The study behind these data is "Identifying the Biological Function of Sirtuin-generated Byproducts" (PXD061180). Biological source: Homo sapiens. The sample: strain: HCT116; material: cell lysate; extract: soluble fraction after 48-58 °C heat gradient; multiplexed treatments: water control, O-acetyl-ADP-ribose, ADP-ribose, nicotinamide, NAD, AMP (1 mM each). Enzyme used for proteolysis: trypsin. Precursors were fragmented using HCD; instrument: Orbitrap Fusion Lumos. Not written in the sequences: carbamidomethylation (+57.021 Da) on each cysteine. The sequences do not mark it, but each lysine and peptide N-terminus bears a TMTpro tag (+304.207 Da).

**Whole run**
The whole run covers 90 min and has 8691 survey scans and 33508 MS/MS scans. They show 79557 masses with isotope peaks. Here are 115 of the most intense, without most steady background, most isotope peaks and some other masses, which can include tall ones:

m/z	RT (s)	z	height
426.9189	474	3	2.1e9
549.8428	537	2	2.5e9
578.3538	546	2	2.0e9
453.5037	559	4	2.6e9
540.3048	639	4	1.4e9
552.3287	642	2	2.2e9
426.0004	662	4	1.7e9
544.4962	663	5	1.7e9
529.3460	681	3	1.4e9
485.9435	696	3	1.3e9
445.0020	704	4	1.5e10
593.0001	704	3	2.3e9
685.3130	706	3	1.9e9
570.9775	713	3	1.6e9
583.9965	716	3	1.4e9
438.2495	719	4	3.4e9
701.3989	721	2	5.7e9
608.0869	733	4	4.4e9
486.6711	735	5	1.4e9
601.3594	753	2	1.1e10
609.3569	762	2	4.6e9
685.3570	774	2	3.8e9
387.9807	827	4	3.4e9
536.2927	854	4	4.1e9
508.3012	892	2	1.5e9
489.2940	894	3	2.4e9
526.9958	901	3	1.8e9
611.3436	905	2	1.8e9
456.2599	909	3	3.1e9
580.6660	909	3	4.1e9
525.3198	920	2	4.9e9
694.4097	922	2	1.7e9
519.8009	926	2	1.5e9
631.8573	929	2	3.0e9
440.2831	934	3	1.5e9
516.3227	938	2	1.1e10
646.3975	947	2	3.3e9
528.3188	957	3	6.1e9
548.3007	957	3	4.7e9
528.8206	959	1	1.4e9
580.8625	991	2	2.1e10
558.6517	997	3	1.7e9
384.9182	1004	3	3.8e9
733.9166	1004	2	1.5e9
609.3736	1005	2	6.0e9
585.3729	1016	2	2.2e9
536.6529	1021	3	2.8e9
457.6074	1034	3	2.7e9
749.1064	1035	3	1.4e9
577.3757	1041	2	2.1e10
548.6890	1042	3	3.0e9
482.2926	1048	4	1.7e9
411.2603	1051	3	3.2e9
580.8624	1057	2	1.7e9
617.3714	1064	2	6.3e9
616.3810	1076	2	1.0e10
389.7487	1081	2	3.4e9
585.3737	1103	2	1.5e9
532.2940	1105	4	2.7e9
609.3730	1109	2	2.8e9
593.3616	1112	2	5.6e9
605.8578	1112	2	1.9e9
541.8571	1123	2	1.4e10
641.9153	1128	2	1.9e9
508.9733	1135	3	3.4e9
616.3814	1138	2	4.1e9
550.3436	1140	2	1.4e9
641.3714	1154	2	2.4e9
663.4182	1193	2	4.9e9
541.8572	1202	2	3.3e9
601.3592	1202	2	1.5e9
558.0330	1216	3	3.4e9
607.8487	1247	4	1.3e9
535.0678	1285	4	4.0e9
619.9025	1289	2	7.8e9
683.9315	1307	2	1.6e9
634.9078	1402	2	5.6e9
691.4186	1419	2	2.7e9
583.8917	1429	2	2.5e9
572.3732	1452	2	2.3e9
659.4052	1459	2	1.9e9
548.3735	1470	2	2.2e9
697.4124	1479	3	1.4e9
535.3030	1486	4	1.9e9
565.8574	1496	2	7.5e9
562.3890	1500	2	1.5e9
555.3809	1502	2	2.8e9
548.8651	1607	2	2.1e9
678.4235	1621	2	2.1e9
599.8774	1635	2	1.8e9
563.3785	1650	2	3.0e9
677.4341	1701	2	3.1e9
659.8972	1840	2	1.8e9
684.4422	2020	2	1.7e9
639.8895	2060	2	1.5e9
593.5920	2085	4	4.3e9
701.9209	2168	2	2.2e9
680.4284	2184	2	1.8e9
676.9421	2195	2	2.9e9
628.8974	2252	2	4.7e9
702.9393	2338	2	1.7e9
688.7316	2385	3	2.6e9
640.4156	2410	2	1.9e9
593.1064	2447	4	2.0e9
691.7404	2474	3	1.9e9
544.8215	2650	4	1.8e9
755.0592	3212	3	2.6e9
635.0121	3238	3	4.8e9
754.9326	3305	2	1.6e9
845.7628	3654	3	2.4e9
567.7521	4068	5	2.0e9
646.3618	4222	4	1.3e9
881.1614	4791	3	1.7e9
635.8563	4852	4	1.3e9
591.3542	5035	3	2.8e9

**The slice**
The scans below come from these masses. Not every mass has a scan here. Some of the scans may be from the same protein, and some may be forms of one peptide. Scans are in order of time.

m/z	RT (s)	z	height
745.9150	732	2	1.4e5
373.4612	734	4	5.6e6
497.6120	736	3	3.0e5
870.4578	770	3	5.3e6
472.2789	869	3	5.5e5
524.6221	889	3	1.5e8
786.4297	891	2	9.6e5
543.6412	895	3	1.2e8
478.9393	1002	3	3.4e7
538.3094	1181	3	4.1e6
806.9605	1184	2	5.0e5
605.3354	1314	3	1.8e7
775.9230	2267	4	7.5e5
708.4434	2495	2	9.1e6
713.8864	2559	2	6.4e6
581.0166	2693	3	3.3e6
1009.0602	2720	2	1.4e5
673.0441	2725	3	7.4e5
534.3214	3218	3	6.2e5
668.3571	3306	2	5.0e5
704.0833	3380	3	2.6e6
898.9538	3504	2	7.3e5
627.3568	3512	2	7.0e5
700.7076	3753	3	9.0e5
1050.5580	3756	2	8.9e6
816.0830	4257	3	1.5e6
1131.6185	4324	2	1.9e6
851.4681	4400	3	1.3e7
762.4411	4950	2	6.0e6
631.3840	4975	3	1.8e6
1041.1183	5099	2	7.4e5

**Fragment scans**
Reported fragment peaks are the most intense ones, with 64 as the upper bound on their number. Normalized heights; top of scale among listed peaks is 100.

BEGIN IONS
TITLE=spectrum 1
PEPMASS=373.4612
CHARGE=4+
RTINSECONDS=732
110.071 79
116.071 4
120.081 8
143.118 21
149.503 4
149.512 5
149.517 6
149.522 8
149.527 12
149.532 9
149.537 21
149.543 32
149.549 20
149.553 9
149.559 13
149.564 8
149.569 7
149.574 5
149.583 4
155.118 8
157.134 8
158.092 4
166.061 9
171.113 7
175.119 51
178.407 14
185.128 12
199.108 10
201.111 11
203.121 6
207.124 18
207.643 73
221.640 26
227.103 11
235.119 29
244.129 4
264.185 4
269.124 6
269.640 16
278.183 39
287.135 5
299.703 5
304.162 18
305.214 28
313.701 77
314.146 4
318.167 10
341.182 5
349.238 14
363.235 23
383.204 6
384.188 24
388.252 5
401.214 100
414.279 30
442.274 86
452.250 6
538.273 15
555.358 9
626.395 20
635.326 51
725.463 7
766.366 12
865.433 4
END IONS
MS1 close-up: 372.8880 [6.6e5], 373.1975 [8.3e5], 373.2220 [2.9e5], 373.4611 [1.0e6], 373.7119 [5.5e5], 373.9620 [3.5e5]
Fragment ions:
- 175.119: y1 +R
- 304.162: y2 +E
- 401.214: y3 +P
- 201.111: y3^2+
- 538.273: y4 +H
- 269.640: y4^2+
- 635.326: y5 +P
- 318.167: y5^2+
- 766.366: y6 +M
- 865.433: y7 +V
- 442.274: b1 +H
- 221.640: b1^2+
- 555.358: b2 +L
- 278.183: b2^2+
- 626.395: b3 +A
- 313.701: b3^2+
- 725.463: b4 +V
- 363.235: b4^2+
- 158.092: y1-NH3
- 287.135: y2-NH3
- 383.204: y3-H2O
- 384.188: y3-NH3
- 414.279: a1
- 143.118: int(AV-CO)
- 157.134: int(LA-CO)
- 171.113: int(AV)
- 185.128: int(LA)
- 199.108: int(PE-CO)
- 207.124: int(PH-CO)
- 227.103: int(PE)
- 235.119: int(PH)
- 110.071: immonium H
- 305.214: whole tag
Candidate: HLAVMPHPER
Certainty: firm, 99%
Runners-up: -
Source protein: Phosphoribosylformylglycinamidine synthase (PFAS, O15067)

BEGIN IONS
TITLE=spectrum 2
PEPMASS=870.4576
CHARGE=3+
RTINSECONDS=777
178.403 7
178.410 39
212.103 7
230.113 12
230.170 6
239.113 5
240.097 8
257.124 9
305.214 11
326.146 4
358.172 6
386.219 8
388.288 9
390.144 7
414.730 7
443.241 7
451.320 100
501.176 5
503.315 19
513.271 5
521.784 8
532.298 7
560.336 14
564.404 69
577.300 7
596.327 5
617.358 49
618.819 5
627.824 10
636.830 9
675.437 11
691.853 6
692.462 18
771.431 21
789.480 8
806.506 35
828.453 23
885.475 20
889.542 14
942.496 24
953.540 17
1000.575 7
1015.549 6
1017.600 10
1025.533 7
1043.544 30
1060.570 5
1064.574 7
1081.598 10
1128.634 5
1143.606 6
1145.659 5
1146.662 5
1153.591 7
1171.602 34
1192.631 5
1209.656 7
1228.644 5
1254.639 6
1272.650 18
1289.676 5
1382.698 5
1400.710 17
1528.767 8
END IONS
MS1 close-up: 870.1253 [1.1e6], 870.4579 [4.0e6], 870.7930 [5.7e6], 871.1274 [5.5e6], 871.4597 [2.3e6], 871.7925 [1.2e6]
Fragment ions:
- 451.320: y1 +K
- 564.404: y2 +L
- 692.462: y3 +Q
- 806.506: y4 +N
- 953.540: y5 +M[Oxidation]
- 1081.598: y6 +Q
- 1209.656: y7 +Q
- 503.315: b2 +PT
- 560.336: b3 +G
- 617.358: b4 +G
- 771.431: b6 +PG
- 828.453: b7 +G
- 885.475: b8 +G
- 942.496: b9 +G
- 1043.544: b10 +T
- 1171.602: b11 +Q
- 1272.650: b12 +T
- 1400.710: b13 +Q
- 1528.767: b14 +Q
- 675.437: y3-NH3
- 789.480: y4-NH3
- 889.542: y5-CH4SO
- 1017.600: y6-CH4SO
- 1064.574: y6-NH3
- 1145.659: y7-CH4SO
- 1192.631: y7-NH3
- 1153.591: b11-H2O
- 1254.639: b12-H2O
- 1382.698: b13-H2O
- 1015.549: a10
- 1143.606: a11
- 212.103: int(GGP)
- 230.113: int(TQ)
- 257.124: int(QQ)
- 326.146: int(PGGGG)
- 358.172: int(QTQ)
- 390.144: int(QM[Oxidation]N)
- 305.214: whole tag
- 1146.662: y7-CH4SO M+1
Candidate: PTGGPGGGGTQTQQQM[Oxidation]NQLK
Certainty: firm, 99%
Runners-up: -
Source protein: Probable ATP-dependent RNA helicase DDX6 (DDX6, P26196)

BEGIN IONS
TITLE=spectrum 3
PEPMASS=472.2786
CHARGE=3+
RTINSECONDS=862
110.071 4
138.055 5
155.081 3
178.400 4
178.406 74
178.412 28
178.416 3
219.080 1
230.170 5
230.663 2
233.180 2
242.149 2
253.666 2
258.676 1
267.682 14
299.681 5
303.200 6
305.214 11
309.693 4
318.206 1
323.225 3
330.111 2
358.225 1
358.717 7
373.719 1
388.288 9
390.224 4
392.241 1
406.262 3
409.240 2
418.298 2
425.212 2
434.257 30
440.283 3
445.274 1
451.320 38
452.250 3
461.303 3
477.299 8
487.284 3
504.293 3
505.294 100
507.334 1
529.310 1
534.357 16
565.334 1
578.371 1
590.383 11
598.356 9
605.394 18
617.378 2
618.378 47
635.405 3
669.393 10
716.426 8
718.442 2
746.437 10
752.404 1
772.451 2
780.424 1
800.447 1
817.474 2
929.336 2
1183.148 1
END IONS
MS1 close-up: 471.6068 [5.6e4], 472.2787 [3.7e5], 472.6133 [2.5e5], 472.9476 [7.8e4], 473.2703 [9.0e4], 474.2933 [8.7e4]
Fragment ions:
- 451.320: y1 +K
- 598.356: y2 +M[Oxidation]
- 299.681: y2^2+
- 669.393: y3 +A
- 434.257: b1 +E
- 505.294: b2 +A
- 618.378: b3 +L
- 746.437: b4 +Q
- 817.474: b5 +A
- 534.357: y2-CH4SO
- 267.682: y2-CH4SO^2+
- 605.394: y3-CH4SO
- 780.424: y4-NH3
- 487.284: b2-H2O
- 800.447: b5-NH3
- 406.262: a1
- 477.299: a2
- 590.383: a3
- 718.442: a4
- 219.080: int(AM[Oxidation])
- 242.149: int(LQ)
- 305.214: whole tag
Candidate: EALQAM[Oxidation]K
Certainty: firm, 99%
Runners-up: -
Source protein: Kazrin (KAZN, Q674X7) (or a close relative)

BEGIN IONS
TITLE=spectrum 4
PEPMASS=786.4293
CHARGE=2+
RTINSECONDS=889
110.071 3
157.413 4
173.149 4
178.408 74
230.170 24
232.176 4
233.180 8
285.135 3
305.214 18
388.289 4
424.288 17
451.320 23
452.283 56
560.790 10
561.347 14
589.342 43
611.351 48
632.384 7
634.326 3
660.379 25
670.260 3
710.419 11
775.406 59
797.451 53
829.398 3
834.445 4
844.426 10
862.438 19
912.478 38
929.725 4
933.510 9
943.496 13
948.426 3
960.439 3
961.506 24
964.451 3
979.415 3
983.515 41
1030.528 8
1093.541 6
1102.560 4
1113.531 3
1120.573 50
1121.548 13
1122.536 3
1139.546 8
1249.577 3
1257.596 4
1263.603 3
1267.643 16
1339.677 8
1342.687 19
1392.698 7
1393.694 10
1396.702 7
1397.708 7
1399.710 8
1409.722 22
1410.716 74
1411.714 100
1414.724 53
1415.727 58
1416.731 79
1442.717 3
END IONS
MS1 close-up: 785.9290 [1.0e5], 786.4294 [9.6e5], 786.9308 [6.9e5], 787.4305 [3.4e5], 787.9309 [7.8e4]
Fragment ions:
- 451.320: y1 +K
- 611.351: y2 +C
- 710.419: y3 +V
- 797.451: y4 +S
- 912.478: y5 +D
- 983.515: y6 +A
- 1120.573: y7 +H
- 560.790: y7^2+
- 452.283: b1 +F
- 589.342: b2 +H
- 660.379: b3 +A
- 775.406: b4 +D
- 862.438: b5 +S
- 961.506: b6 +V
- 1102.560: y7-H2O
- 844.426: b5-H2O
- 943.496: b6-H2O
- 424.288: a1
- 561.347: a2
- 632.384: a3
- 834.445: a5
- 933.510: a6
- 110.071: immonium H
- 305.214: whole tag
Candidate: FHADSVCK
Certainty: firm, 99%
Runners-up: -
Source protein: DET1- and DDB1-associated protein 1 (DDA1, Q9BW61)

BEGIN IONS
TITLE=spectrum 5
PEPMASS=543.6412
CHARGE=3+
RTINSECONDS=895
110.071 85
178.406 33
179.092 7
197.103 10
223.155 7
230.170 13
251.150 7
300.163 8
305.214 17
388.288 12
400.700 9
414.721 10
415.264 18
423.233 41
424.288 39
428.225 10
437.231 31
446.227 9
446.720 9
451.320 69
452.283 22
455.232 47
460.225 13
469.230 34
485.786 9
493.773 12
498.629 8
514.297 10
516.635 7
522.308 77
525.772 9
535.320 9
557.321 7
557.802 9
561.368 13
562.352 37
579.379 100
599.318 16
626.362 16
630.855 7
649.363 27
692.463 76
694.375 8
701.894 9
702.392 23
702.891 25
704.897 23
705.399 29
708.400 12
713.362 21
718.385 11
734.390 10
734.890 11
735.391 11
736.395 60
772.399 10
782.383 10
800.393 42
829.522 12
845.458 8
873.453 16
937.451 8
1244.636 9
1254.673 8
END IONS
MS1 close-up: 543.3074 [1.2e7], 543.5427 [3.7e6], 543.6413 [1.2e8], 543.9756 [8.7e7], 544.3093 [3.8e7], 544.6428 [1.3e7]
Fragment ions:
- 451.320: y1 +K
- 579.379: y2 +Q
- 692.463: y3 +L
- 829.522: y4 +H
- 415.264: y4^2+
- 452.283: b1 +F
- 599.318: b2 +M[Oxidation]
- 713.362: b3 +N
- 800.393: b4 +S
- 937.451: b5 +H
- 469.230: b5^2+
- 525.772: b6^2+ +L
- 561.368: y2-H2O
- 562.352: y2-NH3
- 535.320: b2-CH4SO
- 649.363: b3-CH4SO
- 736.395: b4-CH4SO
- 782.383: b4-H2O
- 873.453: b5-CH4SO
- 460.225: b5-H2O^2+
- 424.288: a1
- 772.399: a4
- 522.308: precursor-CH4SO^3+
- 223.155: int(HL-CO)
- 251.150: int(HL)
- 110.071: immonium H
- 305.214: whole tag
Candidate: FM[Oxidation]NSHLQK
Certainty: firm, 99%
Runners-up: -
Source protein: Probable ATP-dependent RNA helicase DDX6 (DDX6, P26196)

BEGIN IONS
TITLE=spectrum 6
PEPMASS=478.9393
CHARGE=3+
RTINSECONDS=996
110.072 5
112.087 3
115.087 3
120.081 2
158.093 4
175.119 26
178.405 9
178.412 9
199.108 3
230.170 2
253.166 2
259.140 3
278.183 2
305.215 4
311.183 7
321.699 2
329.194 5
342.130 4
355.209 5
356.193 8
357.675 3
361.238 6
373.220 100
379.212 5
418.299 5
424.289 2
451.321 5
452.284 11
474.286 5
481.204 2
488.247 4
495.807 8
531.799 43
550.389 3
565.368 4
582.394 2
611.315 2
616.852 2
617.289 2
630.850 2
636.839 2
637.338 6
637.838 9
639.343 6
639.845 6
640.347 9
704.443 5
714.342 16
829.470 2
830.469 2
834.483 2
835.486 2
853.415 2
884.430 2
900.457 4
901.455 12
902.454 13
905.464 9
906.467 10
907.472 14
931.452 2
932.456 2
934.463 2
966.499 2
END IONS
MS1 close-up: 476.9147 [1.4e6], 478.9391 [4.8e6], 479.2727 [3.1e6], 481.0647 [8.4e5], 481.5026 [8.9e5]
Fragment ions:
- 175.119: y1 +R
- 373.220: y3 +PT
- 488.247: y4 +D
- 617.289: y5 +E
- 714.342: y6 +P
- 357.675: y6^2+
- 452.284: b1 +F
- 565.368: b2 +L
- 361.238: b3^2+ +R
- 474.286: b5^2+ +PE
- 531.799: b6^2+ +D
- 630.850: b8^2+ +PT
- 158.093: y1-NH3
- 259.140: y2-NH3
- 355.209: y3-H2O
- 356.193: y3-NH3
- 853.415: y7-NH3
- 966.499: y8-NH3
- 704.443: b3-NH3
- 424.289: a1
- 199.108: int(PT)
- 342.130: int(PED)
- 112.087: immonium R-NH3
- 120.081: immonium F
- 305.215: whole tag
Candidate: FLRPEDPTR
Certainty: firm, 99%
Runners-up: -
Source protein: Phosphoribosylformylglycinamidine synthase (PFAS, O15067)

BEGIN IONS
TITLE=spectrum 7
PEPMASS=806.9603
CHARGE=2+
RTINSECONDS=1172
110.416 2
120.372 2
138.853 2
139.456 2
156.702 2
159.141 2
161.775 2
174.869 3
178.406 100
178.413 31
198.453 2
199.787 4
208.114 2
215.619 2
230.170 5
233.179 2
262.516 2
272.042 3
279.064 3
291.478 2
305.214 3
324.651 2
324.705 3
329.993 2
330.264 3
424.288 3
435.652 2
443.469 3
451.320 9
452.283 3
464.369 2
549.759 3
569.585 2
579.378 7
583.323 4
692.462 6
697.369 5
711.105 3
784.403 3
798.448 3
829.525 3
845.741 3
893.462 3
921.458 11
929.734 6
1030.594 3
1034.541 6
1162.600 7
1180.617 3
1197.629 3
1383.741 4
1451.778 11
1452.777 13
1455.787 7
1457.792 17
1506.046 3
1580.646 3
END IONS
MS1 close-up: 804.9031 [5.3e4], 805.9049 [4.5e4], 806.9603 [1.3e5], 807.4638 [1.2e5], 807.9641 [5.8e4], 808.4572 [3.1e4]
Against scan 5, this peptide measures about 16.00 Da lighter. Shared peaks include scan 5's b1, y1, y2, y3 and y4. Moved by the same mass: scan 5's b2 to 583.323, b3 to 697.369, b4 to 784.403, b5 to 921.458.
Fragment ions:
- 451.320: y1 +K
- 579.378: y2 +Q
- 692.462: y3 +L
- 829.525: y4 +H
- 1030.594: y6 +NS
- 452.283: b1 +F
- 583.323: b2 +M
- 697.369: b3 +N
- 784.403: b4 +S
- 921.458: b5 +H
- 1034.541: b6 +L
- 1162.600: b7 +Q
- 424.288: a1
- 893.462: a5
- 798.448: precursor-NH3^2+
- 305.214: whole tag
Candidate: FMNSHLQK
Certainty: firm, 99%
Runners-up: -
Source protein: Probable ATP-dependent RNA helicase DDX6 (DDX6, P26196)

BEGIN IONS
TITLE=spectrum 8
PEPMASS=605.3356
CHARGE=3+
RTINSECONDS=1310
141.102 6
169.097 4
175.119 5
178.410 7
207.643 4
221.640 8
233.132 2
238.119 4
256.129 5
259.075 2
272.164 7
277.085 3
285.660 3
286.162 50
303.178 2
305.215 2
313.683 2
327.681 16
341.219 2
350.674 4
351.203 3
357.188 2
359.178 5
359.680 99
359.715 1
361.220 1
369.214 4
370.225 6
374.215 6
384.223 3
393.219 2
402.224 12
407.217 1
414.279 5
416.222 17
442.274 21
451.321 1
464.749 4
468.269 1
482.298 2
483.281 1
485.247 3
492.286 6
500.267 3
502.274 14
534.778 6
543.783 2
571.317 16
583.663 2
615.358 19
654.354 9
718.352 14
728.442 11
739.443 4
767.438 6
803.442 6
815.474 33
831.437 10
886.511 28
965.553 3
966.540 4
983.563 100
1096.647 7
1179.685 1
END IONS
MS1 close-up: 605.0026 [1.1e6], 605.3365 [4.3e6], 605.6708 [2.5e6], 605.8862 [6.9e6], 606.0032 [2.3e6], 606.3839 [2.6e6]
Fragment ions:
- 175.119: y1 +R
- 303.178: y2 +Q
- 374.215: y3 +A
- 502.274: y4 +Q
- 615.358: y5 +I
- 728.442: y6 +L
- 815.474: y7 +S
- 886.511: y8 +A
- 983.563: y9 +P
- 492.286: y9^2+
- 1096.647: y10 +L
- 442.274: b1 +H
- 221.640: b1^2+
- 571.317: b2 +E
- 286.162: b2^2+
- 718.352: b3 +M[Oxidation]
- 359.680: b3^2+
- 831.437: b4 +L
- 416.222: b4^2+
- 464.749: b5^2+ +P
- 500.267: b6^2+ +A
- 543.783: b7^2+ +S
- 357.188: y3-NH3
- 485.247: y4-NH3
- 965.553: y9-H2O
- 966.540: y9-NH3
- 483.281: y9-H2O^2+
- 1179.685: y11-CH4SO
- 654.354: b3-CH4SO
- 350.674: b3-H2O^2+
- 767.438: b4-CH4SO
- 407.217: b4-H2O^2+
- 534.778: b7-H2O^2+
- 414.279: a1
- 803.442: a4
- 141.102: int(PA-CO)
- 169.097: int(PA)
- 238.119: int(PAS-H2O)
- 256.129: int(PAS)
- 259.075: int(EM[Oxidation]-H2O)
- 277.085: int(EM[Oxidation])
- 369.214: int(LPAS)
- 482.298: int(PASLI)
- 305.215: whole tag
Candidate: HEM[Oxidation]LPASLIQAQR
Certainty: firm, 99%
Runners-up: -
Source protein: 6-phosphogluconate dehydrogenase, decarboxylating (PGD, P52209)

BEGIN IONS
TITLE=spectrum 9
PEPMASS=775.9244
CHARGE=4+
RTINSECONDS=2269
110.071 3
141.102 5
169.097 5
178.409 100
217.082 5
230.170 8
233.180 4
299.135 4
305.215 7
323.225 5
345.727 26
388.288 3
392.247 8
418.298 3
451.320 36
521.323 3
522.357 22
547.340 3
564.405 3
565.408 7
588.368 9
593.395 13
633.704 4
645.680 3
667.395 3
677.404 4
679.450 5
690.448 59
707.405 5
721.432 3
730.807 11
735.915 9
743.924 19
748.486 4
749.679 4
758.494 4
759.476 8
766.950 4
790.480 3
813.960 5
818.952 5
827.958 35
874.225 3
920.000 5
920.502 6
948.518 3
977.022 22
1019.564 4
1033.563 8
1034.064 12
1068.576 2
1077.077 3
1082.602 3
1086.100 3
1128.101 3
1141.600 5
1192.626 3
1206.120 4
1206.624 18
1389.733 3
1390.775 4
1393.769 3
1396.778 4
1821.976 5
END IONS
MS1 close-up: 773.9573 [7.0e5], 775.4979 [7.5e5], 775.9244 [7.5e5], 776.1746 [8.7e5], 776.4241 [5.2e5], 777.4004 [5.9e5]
Fragment ions:
- 451.320: y1 +K
- 522.357: y2 +A
- 593.395: y3 +A
- 690.448: y4 +P
- 345.727: y4^2+
- 392.247: b1 +S
- 588.368: b3 +PV
- 521.323: b7^2+
- 707.405: b11^2+
- 735.915: b12^2+ +G
- 827.958: b14^2+ +PS
- 920.000: b16^2+ +PS
- 977.022: b18^2+ +GG
- 1033.563: b19^2+ +L
- 1077.077: b20^2+ +S
- 1141.600: b21^2+ +E
- 1206.120: b22^2+ +E
- 1396.778: b11-NH3
- 818.952: b14-H2O^2+
- 1821.976: b16-NH3
- 1068.576: b20-NH3^2+
- 141.102: int(PA-CO)
- 169.097: int(PA)
- 217.082: int(SE)
- 299.135: int(PSGG)
- 305.215: whole tag
- 920.502: b16^2+ M+1
- 1034.064: b19^2+ M+1
Candidate: SPVPSLRPSSTGPSPSGGLSEEPAAK
Certainty: firm, 99%
Runners-up: -
Source protein: Uncharacterized protein KIAA1671 (KIAA1671, Q9BY89)

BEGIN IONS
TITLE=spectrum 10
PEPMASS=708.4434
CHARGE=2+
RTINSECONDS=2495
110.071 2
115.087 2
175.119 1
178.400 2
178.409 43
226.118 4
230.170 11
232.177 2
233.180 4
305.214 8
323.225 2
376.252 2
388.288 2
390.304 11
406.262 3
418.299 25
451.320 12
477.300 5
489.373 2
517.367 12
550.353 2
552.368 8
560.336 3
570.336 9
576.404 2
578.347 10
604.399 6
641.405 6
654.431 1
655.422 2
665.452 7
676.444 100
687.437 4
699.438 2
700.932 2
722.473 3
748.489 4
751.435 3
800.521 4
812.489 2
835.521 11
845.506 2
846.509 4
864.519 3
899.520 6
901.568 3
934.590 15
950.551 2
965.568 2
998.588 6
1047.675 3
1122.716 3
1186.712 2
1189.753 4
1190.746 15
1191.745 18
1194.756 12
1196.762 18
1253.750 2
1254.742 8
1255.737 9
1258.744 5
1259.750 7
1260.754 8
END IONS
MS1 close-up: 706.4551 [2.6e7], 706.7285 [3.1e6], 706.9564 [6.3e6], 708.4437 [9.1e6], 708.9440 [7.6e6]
Fragment ions:
- 451.320: y1 +K
- 552.368: y2 +T
- 665.452: y3 +L
- 812.489: y4 +M[Oxidation]
- 899.520: y5 +S
- 998.588: y6 +V
- 418.299: b1 +I
- 517.367: b2 +V
- 604.399: b3 +S
- 751.435: b4 +M[Oxidation]
- 864.519: b5 +L
- 965.568: b6 +T
- 748.489: y4-CH4SO
- 835.521: y5-CH4SO
- 934.590: y6-CH4SO
- 687.437: b4-CH4SO
- 800.521: b5-CH4SO
- 846.509: b5-H2O
- 901.568: b6-CH4SO
- 390.304: a1
- 489.373: a2
- 576.404: a3
- 676.444: precursor-CH4SO^2+
- 699.438: precursor-H2O^2+
- 305.214: whole tag
Candidate: IVSM[Oxidation]LTK
Certainty: firm, 99%
Runners-up: -
Source protein: Caspase-3 (CASP3, P42574)

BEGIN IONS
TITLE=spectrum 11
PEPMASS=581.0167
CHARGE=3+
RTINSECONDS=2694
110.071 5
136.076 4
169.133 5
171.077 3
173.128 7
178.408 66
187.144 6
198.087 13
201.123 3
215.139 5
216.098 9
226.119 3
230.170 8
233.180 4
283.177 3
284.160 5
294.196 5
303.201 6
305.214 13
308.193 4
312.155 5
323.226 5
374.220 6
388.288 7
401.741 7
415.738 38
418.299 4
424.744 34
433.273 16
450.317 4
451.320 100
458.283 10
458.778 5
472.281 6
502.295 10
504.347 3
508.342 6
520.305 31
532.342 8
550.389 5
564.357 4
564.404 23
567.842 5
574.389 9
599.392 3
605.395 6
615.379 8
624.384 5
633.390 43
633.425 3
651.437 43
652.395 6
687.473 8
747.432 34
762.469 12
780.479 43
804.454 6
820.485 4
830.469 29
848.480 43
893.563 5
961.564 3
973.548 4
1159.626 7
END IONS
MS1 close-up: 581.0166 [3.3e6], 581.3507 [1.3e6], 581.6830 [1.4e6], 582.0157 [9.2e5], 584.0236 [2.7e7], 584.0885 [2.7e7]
Fragment ions:
- 451.320: y1 +K
- 564.404: y2 +L
- 651.437: y3 +S
- 780.479: y4 +E
- 893.563: y5 +I
- 433.273: b1 +Q
- 520.305: b2 +S
- 633.390: b3 +I
- 747.432: b4 +N
- 848.480: b5 +T
- 961.564: b6 +I
- 633.425: y3-H2O
- 762.469: y4-H2O
- 502.295: b2-H2O
- 615.379: b3-H2O
- 830.469: b5-H2O
- 1159.626: b8-H2O
- 605.395: a3
- 820.485: a5
- 173.128: int(SI-CO)
- 187.144: int(TI-CO)
- 198.087: int(NT-H2O)
- 201.123: int(SI)
- 215.139: int(TI)
- 216.098: int(NT)
- 305.214: whole tag
Candidate: QSINTIESLK
Certainty: firm, 99%
Runners-up: -
Source protein: Exocyst complex component 3 (EXOC3, O60645)

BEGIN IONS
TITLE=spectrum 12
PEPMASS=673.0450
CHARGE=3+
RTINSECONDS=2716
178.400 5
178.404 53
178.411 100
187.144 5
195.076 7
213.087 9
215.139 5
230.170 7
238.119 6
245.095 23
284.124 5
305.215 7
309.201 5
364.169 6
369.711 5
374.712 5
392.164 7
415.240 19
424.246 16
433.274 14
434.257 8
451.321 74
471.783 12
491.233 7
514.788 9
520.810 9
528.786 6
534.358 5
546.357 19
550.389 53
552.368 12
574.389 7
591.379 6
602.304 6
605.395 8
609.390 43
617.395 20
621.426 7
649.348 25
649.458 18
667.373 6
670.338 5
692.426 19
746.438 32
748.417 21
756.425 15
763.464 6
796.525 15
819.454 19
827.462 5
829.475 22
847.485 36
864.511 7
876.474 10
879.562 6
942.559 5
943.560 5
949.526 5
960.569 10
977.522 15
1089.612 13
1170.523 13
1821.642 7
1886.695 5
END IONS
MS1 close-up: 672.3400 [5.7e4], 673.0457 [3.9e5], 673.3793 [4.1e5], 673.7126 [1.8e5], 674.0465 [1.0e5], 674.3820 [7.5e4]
Fragment ions:
- 451.321: y1 +K
- 552.368: y2 +T
- 609.390: y3 +G
- 756.425: y4 +M[Oxidation]
- 827.462: y5 +A
- 433.274: b1 +Q
- 546.357: b2 +L
- 617.395: b3 +A
- 746.438: b4 +E
- 847.485: b5 +T
- 960.569: b6 +L
- 1089.612: b7 +E
- 534.358: y2-H2O
- 591.379: y3-H2O
- 692.426: y4-CH4SO
- 369.711: y4-H2O^2+
- 763.464: y5-CH4SO
- 864.511: y6-CH4SO
- 829.475: b5-H2O
- 942.559: b6-H2O
- 667.373: precursor-NH3^3+
- 305.215: whole tag
- 943.560: b6-H2O M+1
Candidate: QLAETLETAM[Oxidation]GTK
Certainty: firm, 99%
Runners-up: -
Source protein: Uncharacterized protein KIAA1671 (KIAA1671, Q9BY89)

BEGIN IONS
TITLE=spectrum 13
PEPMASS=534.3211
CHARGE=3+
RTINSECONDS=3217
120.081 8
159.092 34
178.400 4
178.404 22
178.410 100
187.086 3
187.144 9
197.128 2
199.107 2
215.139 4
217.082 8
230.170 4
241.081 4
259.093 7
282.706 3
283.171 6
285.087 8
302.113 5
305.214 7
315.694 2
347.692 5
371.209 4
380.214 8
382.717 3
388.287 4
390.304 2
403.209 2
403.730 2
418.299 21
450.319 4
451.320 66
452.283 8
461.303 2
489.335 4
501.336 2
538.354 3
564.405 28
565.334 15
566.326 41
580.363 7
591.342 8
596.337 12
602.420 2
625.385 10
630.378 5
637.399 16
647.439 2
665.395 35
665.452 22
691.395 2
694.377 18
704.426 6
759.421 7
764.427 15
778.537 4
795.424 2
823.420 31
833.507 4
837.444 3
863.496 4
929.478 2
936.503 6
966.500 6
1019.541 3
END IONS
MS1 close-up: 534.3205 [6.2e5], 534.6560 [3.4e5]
Fragment ions:
- 451.320: y1 +K
- 564.405: y2 +L
- 282.706: y2^2+
- 665.452: y3 +T
- 778.537: y4 +L
- 418.299: b1 +L
- 565.334: b2 +M[Oxidation]
- 694.377: b3 +E
- 823.420: b4 +E
- 936.503: b5 +L
- 647.439: y3-H2O
- 501.336: b2-CH4SO
- 630.378: b3-CH4SO
- 759.421: b4-CH4SO
- 1019.541: b6-H2O
- 390.304: a1
- 795.424: a4
- 305.214: whole tag
Candidate: LM[Oxidation]EELTLK
Certainty: firm, 99%
Runners-up: -
Source protein: Probable ATP-dependent RNA helicase DDX6 (DDX6, P26196)

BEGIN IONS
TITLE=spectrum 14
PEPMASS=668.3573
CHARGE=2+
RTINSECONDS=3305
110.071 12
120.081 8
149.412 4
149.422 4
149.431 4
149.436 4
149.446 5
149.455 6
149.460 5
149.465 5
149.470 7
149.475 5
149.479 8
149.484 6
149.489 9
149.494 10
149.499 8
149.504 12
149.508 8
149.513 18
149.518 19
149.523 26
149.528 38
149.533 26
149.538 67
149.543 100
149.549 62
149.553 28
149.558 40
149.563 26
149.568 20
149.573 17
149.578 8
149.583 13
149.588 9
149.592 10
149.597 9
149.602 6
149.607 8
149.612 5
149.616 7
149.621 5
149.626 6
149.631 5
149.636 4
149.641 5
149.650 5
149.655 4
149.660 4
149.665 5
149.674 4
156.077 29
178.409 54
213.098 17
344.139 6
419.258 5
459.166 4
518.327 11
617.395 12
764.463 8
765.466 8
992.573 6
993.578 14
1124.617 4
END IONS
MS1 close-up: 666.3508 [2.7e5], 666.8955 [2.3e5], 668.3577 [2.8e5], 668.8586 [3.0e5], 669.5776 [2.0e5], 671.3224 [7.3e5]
Fragment ions:
- 156.077: y1 +H
- 213.098: y2 +G
- 344.139: y3 +M
- 459.166: y4 +D
- 419.258: b1 +N
- 518.327: b2 +V
- 617.395: b3 +V
- 764.463: b4 +F
- 992.573: b6 +ID
- 110.071: immonium H
- 120.081: immonium F
Candidate: NVVFIDMGH
Certainty: good, 90%
Runners-up: -
Source protein: Heat shock 70 kDa protein 4L (HSPA4L, O95757)

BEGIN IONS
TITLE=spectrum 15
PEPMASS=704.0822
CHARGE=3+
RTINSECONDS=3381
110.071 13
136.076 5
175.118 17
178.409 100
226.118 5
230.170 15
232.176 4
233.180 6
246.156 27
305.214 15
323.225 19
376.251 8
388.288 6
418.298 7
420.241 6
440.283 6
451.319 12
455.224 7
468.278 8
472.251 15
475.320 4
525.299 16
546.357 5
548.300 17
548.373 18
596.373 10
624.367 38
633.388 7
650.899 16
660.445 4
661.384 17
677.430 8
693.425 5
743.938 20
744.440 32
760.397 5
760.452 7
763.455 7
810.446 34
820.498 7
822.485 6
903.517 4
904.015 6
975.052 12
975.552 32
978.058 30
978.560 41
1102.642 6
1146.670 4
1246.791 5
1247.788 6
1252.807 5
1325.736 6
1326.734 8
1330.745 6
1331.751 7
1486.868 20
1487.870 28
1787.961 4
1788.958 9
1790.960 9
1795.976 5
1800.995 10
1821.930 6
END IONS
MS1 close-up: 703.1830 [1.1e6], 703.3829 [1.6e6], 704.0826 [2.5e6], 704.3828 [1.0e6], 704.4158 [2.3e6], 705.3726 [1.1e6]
Fragment ions:
- 175.118: y1 +R
- 246.156: y2 +A
- 472.251: y4 +PE
- 810.446: y7 +PQI
- 1486.868: y10 +PFK
- 743.938: y10^2+
- 468.278: b1 +Y
- 525.299: b2 +G
- 624.367: b3 +V
- 650.899: b6^2+ +PFK
- 763.455: b8^2+ +PQ
- 455.224: y4-NH3
- 440.283: a1
- 596.373: a3
- 677.430: int(PFK)
- 136.076: immonium Y
- 305.214: whole tag
- 744.440: y10^2+ M+1
- 1487.870: y10 M+1
Candidate: YGVPFKPQIPEAR
Certainty: firm, 99%
Runners-up: -
Source protein: Targeting protein for Xklp2 (TPX2, Q9ULW0)

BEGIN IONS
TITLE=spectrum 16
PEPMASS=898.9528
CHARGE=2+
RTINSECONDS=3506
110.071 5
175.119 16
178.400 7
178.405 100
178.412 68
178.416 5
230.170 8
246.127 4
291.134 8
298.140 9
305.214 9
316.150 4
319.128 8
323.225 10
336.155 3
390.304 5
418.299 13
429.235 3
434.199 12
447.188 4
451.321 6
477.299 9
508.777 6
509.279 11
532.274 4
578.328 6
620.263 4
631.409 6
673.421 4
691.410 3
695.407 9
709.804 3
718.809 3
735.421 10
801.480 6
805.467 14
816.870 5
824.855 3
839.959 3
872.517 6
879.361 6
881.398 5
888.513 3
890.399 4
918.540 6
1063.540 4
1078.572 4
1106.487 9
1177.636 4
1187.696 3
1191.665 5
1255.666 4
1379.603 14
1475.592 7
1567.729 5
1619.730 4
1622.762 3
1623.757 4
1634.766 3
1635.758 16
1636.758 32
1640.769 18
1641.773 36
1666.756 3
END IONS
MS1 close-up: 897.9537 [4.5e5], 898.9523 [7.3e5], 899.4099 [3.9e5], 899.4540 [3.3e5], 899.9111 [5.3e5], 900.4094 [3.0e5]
Fragment ions:
- 175.119: y1 +R
- 434.199: y4 +SGD
- 620.263: y6 +GE
- 879.361: y8 +CV
- 1106.487: y10 +NI
- 1379.603: y12 +CL
- 418.299: b1 +L
- 578.328: b2 +C
- 691.410: b3 +L
- 918.540: b5 +NI
- 1078.572: b6 +C
- 1177.636: b7 +V
- 390.304: a1
- 305.214: whole tag
Candidate: LCLNICVGESGDR
Certainty: firm, 99%
Runners-up: -
Source protein: Large ribosomal subunit protein uL5 (RPL11, P62913)

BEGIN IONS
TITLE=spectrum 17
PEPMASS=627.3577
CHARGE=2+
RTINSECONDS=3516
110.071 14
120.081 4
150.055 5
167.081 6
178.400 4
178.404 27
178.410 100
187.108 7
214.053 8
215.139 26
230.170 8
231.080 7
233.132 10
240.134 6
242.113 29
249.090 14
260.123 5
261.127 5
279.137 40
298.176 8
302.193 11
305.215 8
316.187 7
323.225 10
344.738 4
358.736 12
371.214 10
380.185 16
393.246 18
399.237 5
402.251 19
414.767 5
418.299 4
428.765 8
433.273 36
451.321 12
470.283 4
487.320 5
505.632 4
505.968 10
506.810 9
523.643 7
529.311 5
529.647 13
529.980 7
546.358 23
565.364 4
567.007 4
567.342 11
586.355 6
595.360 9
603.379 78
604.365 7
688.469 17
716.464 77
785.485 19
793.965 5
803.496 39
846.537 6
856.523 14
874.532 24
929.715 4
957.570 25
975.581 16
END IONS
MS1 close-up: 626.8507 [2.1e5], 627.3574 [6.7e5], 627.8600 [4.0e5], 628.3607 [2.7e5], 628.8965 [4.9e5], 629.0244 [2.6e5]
Fragment ions:
- 279.137: y2 +M[Oxidation]L
- 380.185: y3 +T
- 433.273: b1 +Q
- 546.358: b2 +L
- 603.379: b3 +G
- 716.464: b4 +I
- 803.496: b5 +S
- 874.532: b6 +A
- 975.581: b7 +T
- 215.139: y2-CH4SO
- 261.127: y2-H2O
- 316.187: y3-CH4SO
- 586.355: b3-NH3
- 785.485: b5-H2O
- 856.523: b6-H2O
- 957.570: b7-H2O
- 688.469: a4
- 846.537: a6
- 595.360: precursor-CH4SO^2+
- 231.080: int(TM[Oxidation]-H2O)
- 242.113: int(SAT-H2O)
- 249.090: int(TM[Oxidation])
- 260.123: int(SAT)
- 305.215: whole tag
Candidate: QLGISATM[Oxidation]L
Certainty: firm, 99%
Runners-up: -
Source protein: ATP-dependent DNA helicase Q1 (RECQL, P46063)

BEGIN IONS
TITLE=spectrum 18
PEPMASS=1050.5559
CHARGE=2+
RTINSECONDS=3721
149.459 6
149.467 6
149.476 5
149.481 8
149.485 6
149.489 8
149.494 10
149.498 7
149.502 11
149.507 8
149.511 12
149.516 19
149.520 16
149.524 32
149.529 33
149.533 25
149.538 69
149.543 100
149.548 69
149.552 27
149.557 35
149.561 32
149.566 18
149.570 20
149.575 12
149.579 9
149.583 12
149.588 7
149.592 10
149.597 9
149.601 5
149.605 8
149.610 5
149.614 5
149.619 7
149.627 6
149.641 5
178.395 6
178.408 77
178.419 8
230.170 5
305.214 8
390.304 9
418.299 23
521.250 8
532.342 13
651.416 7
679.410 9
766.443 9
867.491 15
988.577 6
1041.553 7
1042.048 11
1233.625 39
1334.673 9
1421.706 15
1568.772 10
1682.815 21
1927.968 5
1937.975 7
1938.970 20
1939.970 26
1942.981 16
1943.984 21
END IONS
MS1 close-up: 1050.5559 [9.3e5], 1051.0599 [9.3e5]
Fragment ions:
- 521.250: y4
- 1233.625: y11
- 1334.673: y12 +T
- 1421.706: y13 +S
- 1568.772: y14 +F
- 1682.815: y15 +N
- 418.299: b1 +L
- 532.342: b2 +N
- 679.410: b3 +F
- 766.443: b4 +S
- 867.491: b5 +T
- 390.304: a1
- 651.416: a3
- 1041.553: precursor-H2O^2+
- 1042.048: precursor-NH3^2+
- 305.214: whole tag
Candidate: LNFSTPTSTNIVSVCR
Certainty: good, 90%
Runners-up: -
Source protein: Phosphoribosylformylglycinamidine synthase (PFAS, O15067)

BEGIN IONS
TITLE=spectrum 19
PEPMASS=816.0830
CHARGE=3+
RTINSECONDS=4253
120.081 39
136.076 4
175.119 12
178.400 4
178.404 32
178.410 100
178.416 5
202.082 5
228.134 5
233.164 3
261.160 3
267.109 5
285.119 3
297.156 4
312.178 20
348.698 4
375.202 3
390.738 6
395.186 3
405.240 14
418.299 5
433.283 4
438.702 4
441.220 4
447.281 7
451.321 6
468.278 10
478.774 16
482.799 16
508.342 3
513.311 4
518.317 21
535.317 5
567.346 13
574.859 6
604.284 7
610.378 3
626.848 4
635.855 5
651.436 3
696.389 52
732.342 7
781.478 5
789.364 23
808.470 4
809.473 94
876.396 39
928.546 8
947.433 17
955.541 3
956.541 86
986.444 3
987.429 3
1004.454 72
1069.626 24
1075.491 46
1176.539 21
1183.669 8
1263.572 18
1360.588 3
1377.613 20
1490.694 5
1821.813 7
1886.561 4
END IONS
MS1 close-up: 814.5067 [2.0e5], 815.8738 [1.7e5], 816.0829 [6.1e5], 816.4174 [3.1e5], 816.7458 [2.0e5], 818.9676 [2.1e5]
Fragment ions:
- 175.119: y1 +R
- 312.178: y2 +H
- 441.220: y3 +E
- 604.284: y4 +Y
- 732.342: y6 +GA
- 789.364: y7 +G
- 395.186: y7^2+
- 876.396: y8 +S
- 438.702: y8^2+
- 947.433: y9 +A
- 1004.454: y10 +G
- 1075.491: y11 +A
- 1176.539: y12 +T
- 1263.572: y13 +S
- 1377.613: y14 +N
- 1490.694: y15 +L
- 468.278: b1 +Y
- 567.346: b2 +V
- 696.389: b3 +E
- 809.473: b4 +L
- 956.541: b5 +F
- 1069.626: b6 +L
- 1183.669: b7 +N
- 986.444: y10-H2O
- 987.429: y10-NH3
- 1360.588: y14-NH3
- 781.478: a4
- 928.546: a5
- 202.082: int(NS)
- 228.134: int(LN)
- 233.164: int(LF-CO)
- 261.160: int(LF)
- 267.109: int(EH)
- 375.202: int(FLN)
- 120.081: immonium F
- 136.076: immonium Y
Candidate: YVELFLNSTAGASGGAYEHR
Certainty: firm, 99%
Runners-up: -
Source protein: Heterogeneous nuclear ribonucleoprotein H (HNRNPH1, P31943)

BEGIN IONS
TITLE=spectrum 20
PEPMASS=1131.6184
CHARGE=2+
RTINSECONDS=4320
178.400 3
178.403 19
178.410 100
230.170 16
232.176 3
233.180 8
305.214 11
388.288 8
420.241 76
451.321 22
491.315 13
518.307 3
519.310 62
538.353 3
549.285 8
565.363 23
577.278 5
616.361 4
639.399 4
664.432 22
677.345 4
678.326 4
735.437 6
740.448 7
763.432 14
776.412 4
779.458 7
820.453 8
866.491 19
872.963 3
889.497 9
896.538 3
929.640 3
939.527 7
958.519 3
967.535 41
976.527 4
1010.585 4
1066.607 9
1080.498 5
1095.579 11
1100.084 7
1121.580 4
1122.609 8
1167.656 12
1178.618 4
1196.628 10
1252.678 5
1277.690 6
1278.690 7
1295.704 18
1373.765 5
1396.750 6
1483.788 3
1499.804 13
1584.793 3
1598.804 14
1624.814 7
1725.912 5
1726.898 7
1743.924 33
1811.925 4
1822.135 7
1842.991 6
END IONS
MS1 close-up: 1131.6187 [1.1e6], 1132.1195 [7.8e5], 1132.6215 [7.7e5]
Fragment ions:
- 451.321: y1 +K
- 565.363: y2 +N
- 664.432: y3 +V
- 779.458: y4 +D
- 866.491: y5 +S
- 1066.607: y7 +VT
- 1167.656: y8 +T
- 1499.804: y11 +GFQ
- 1743.924: y13 +PF
- 1842.991: y14 +V
- 420.241: b1 +D
- 519.310: b2 +V
- 616.361: b3 +P
- 763.432: b4 +F
- 820.453: b5 +G
- 1095.579: b7 +FQ
- 1196.628: b8 +T
- 1295.704: b9 +V
- 1396.750: b10 +T
- 1483.788: b11 +S
- 1598.804: b12 +D
- 1811.925: b14 +VN
- 1725.912: y13-H2O
- 1726.898: y13-NH3
- 1178.618: b8-H2O
- 1277.690: b9-H2O
- 491.315: a2
- 735.437: a4
- 1122.609: precursor-H2O^2+
- 577.278: int(PFGFQ)
- 678.326: int(PFGFQT)
- 305.214: whole tag
- 1278.690: b9-H2O M+1
Candidate: DVPFGFQTVTSDVNK
Certainty: firm, 99%
Runners-up: -
Source protein: Serpin B5 (SERPINB5, P36952)

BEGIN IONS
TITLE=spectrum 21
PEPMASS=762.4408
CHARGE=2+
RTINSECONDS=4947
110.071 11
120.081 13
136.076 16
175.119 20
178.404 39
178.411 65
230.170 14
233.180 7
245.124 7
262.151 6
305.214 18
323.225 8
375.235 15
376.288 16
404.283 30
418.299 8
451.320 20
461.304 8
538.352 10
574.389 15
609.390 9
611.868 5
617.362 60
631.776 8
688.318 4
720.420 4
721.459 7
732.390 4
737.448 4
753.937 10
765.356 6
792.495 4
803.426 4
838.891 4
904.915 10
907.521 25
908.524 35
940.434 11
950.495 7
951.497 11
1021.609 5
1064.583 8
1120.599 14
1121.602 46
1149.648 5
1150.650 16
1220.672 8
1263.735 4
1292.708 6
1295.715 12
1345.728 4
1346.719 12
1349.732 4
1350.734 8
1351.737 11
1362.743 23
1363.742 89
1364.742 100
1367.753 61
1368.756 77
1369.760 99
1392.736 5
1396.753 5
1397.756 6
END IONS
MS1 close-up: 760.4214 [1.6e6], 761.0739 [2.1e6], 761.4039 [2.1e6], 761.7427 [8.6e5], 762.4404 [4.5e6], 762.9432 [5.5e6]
Fragment ions:
- 175.119: y1 +R
- 262.151: y2 +S
- 375.235: y3 +I
- 617.362: y5 +IE
- 732.390: y6 +D
- 803.426: y7 +A
- 950.495: y8 +F
- 1120.599: y10 +GL
- 404.283: b1 +V
- 461.304: b2 +G
- 574.389: b3 +L
- 721.459: b4 +F
- 792.495: b5 +A
- 907.521: b6 +D
- 1149.648: b8 +IE
- 245.124: y2-NH3
- 376.288: a1
- 120.081: immonium F
- 305.214: whole tag
Candidate: VGLFADIEISR
Certainty: firm, 99%
Runners-up: -
Source protein: Plastin-1 (PLS1, Q14651)

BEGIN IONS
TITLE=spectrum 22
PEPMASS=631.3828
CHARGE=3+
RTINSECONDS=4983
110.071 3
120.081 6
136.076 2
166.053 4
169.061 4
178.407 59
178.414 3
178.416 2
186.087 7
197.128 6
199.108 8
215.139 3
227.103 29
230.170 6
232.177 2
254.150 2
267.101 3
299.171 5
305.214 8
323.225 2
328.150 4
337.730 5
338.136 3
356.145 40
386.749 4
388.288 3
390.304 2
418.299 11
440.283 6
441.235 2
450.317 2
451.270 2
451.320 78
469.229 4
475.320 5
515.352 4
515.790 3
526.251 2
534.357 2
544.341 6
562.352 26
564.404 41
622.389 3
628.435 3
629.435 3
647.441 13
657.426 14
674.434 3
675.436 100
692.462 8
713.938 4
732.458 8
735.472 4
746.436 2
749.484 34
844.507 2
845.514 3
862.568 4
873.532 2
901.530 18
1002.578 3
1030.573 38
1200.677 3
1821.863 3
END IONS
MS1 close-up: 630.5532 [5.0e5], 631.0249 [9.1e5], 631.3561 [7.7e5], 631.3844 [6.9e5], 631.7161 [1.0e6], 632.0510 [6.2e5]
Fragment ions:
- 451.320: y1 +K
- 564.404: y2 +L
- 692.462: y3 +Q
- 749.484: y4 +G
- 862.568: y5 +I
- 418.299: b1 +L
- 475.320: b2 +G
- 562.352: b3 +S
- 675.436: b4 +L
- 901.530: b6 +PE
- 1030.573: b7 +E
- 1200.677: b9 +IG
- 732.458: y4-NH3
- 544.341: b3-H2O
- 657.426: b4-H2O
- 390.304: a1
- 534.357: a3
- 647.441: a4
- 873.532: a6
- 1002.578: a7
- 186.087: int(GQ)
- 199.108: int(PE-CO)
- 227.103: int(PE)
- 299.171: int(IGQ)
- 338.136: int(PEE-H2O)
- 356.145: int(PEE)
- 469.229: int(LPEE)
- 526.251: int(PEEIG)
- 305.214: whole tag
Candidate: LGSLPEEIGQLK
Certainty: firm, 99%
Runners-up: -
Source protein: Leucine-rich repeat and calponin homology domain-containing protein 1 (LRCH1, Q9Y2L9)

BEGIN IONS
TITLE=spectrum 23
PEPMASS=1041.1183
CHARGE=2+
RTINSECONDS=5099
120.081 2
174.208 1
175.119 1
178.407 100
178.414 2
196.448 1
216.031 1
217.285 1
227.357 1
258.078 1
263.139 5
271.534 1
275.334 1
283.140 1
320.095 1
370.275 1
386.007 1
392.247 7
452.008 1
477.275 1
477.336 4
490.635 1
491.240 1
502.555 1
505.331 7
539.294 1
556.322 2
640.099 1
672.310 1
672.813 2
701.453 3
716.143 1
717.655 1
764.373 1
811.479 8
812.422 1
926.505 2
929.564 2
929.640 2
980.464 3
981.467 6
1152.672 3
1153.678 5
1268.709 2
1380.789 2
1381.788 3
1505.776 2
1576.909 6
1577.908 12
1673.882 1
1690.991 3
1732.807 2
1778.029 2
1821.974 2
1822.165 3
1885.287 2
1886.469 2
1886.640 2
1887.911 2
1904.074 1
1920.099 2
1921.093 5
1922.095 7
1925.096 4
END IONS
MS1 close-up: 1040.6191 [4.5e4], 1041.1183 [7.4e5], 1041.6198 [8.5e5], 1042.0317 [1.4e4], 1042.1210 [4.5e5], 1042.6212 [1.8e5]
Fragment ions:
- 175.119: y1 +R
- 556.322: y5
- 811.479: y8 +AIA
- 926.505: y9 +D
- 1152.672: y11 +LI
- 1380.789: y13 +LD
- 1576.909: y15 +PV
- 392.247: b1 +S
- 505.331: b2 +L
- 701.453: b4 +PV
- 929.564: b6 +LD
- 539.294: y5-NH3
- 477.336: a2
- 1381.788: y13 M+1
Candidate: SLPVLDLIDAIAPNAVR
Certainty: firm, 99%
Runners-up: -
Source protein: Plastin-1 (PLS1, Q14651)

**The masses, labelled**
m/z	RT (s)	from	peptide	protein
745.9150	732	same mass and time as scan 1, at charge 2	HLAVMPHPER	PFAS
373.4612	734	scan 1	HLAVMPHPER	PFAS
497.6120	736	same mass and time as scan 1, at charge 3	HLAVMPHPER	PFAS
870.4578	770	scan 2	PTGGPGGGGTQTQQQM[Oxidation]NQLK	DDX6
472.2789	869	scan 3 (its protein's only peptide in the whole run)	EALQAM[Oxidation]K	KAZN (or a close relative) (rests on one peptide)
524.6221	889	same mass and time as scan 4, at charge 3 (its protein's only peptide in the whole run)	FHADSVCK	DDA1 (rests on one peptide)
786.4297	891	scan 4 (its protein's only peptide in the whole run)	FHADSVCK	DDA1 (rests on one peptide)
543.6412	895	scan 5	FM[Oxidation]NSHLQK	DDX6
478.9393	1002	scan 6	FLRPEDPTR	PFAS
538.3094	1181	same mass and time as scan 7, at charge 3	FMNSHLQK	DDX6
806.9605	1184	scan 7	FMNSHLQK	DDX6
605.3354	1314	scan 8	HEM[Oxidation]LPASLIQAQR	PGD
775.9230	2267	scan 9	SPVPSLRPSSTGPSPSGGLSEEPAAK	KIAA1671
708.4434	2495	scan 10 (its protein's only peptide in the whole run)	IVSM[Oxidation]LTK	CASP3 (rests on one peptide)
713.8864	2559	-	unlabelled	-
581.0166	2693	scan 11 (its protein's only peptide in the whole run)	QSINTIESLK	EXOC3 (rests on one peptide)
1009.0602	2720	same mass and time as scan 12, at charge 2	QLAETLETAM[Oxidation]GTK	KIAA1671
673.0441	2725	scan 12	QLAETLETAM[Oxidation]GTK	KIAA1671
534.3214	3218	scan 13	LM[Oxidation]EELTLK	DDX6
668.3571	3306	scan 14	NVVFIDMGH	HSPA4L
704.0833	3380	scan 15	YGVPFKPQIPEAR	TPX2
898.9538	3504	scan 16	LCLNICVGESGDR	RPL11
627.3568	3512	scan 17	QLGISATM[Oxidation]L	RECQL
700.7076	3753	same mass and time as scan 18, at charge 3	LNFSTPTSTNIVSVCR	PFAS
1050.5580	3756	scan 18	LNFSTPTSTNIVSVCR	PFAS
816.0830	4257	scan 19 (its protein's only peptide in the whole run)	YVELFLNSTAGASGGAYEHR	HNRNPH1 (rests on one peptide)
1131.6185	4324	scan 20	DVPFGFQTVTSDVNK	SERPINB5
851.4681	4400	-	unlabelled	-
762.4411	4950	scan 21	VGLFADIEISR	PLS1
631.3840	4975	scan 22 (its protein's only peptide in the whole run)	LGSLPEEIGQLK	LRCH1 (rests on one peptide)
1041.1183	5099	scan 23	SLPVLDLIDAIAPNAVR	PLS1

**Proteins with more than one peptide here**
- Scans 1, 6 and 18: 3 peptides of Phosphoribosylformylglycinamidine synthase (PFAS, O15067). These scans cover residues 94-109, 283-291 and 1291-1300 of its 1338 residues.
- Scans 2, 5, 7 and 13: 3 peptides of Probable ATP-dependent RNA helicase DDX6 (DDX6, P26196). These scans cover residues 27-46, 287-294 and 300-307 of its 483 residues.
- Scans 9 and 12: 2 peptides of Uncharacterized protein KIAA1671 (KIAA1671, Q9BY89). These scans cover residues 79-104 and 1279-1291 of its 1806 residues.
- Scans 21 and 23: 2 peptides of Plastin-1 (PLS1, Q14651). These scans cover residues 236-246 and 550-566 of its 629 residues.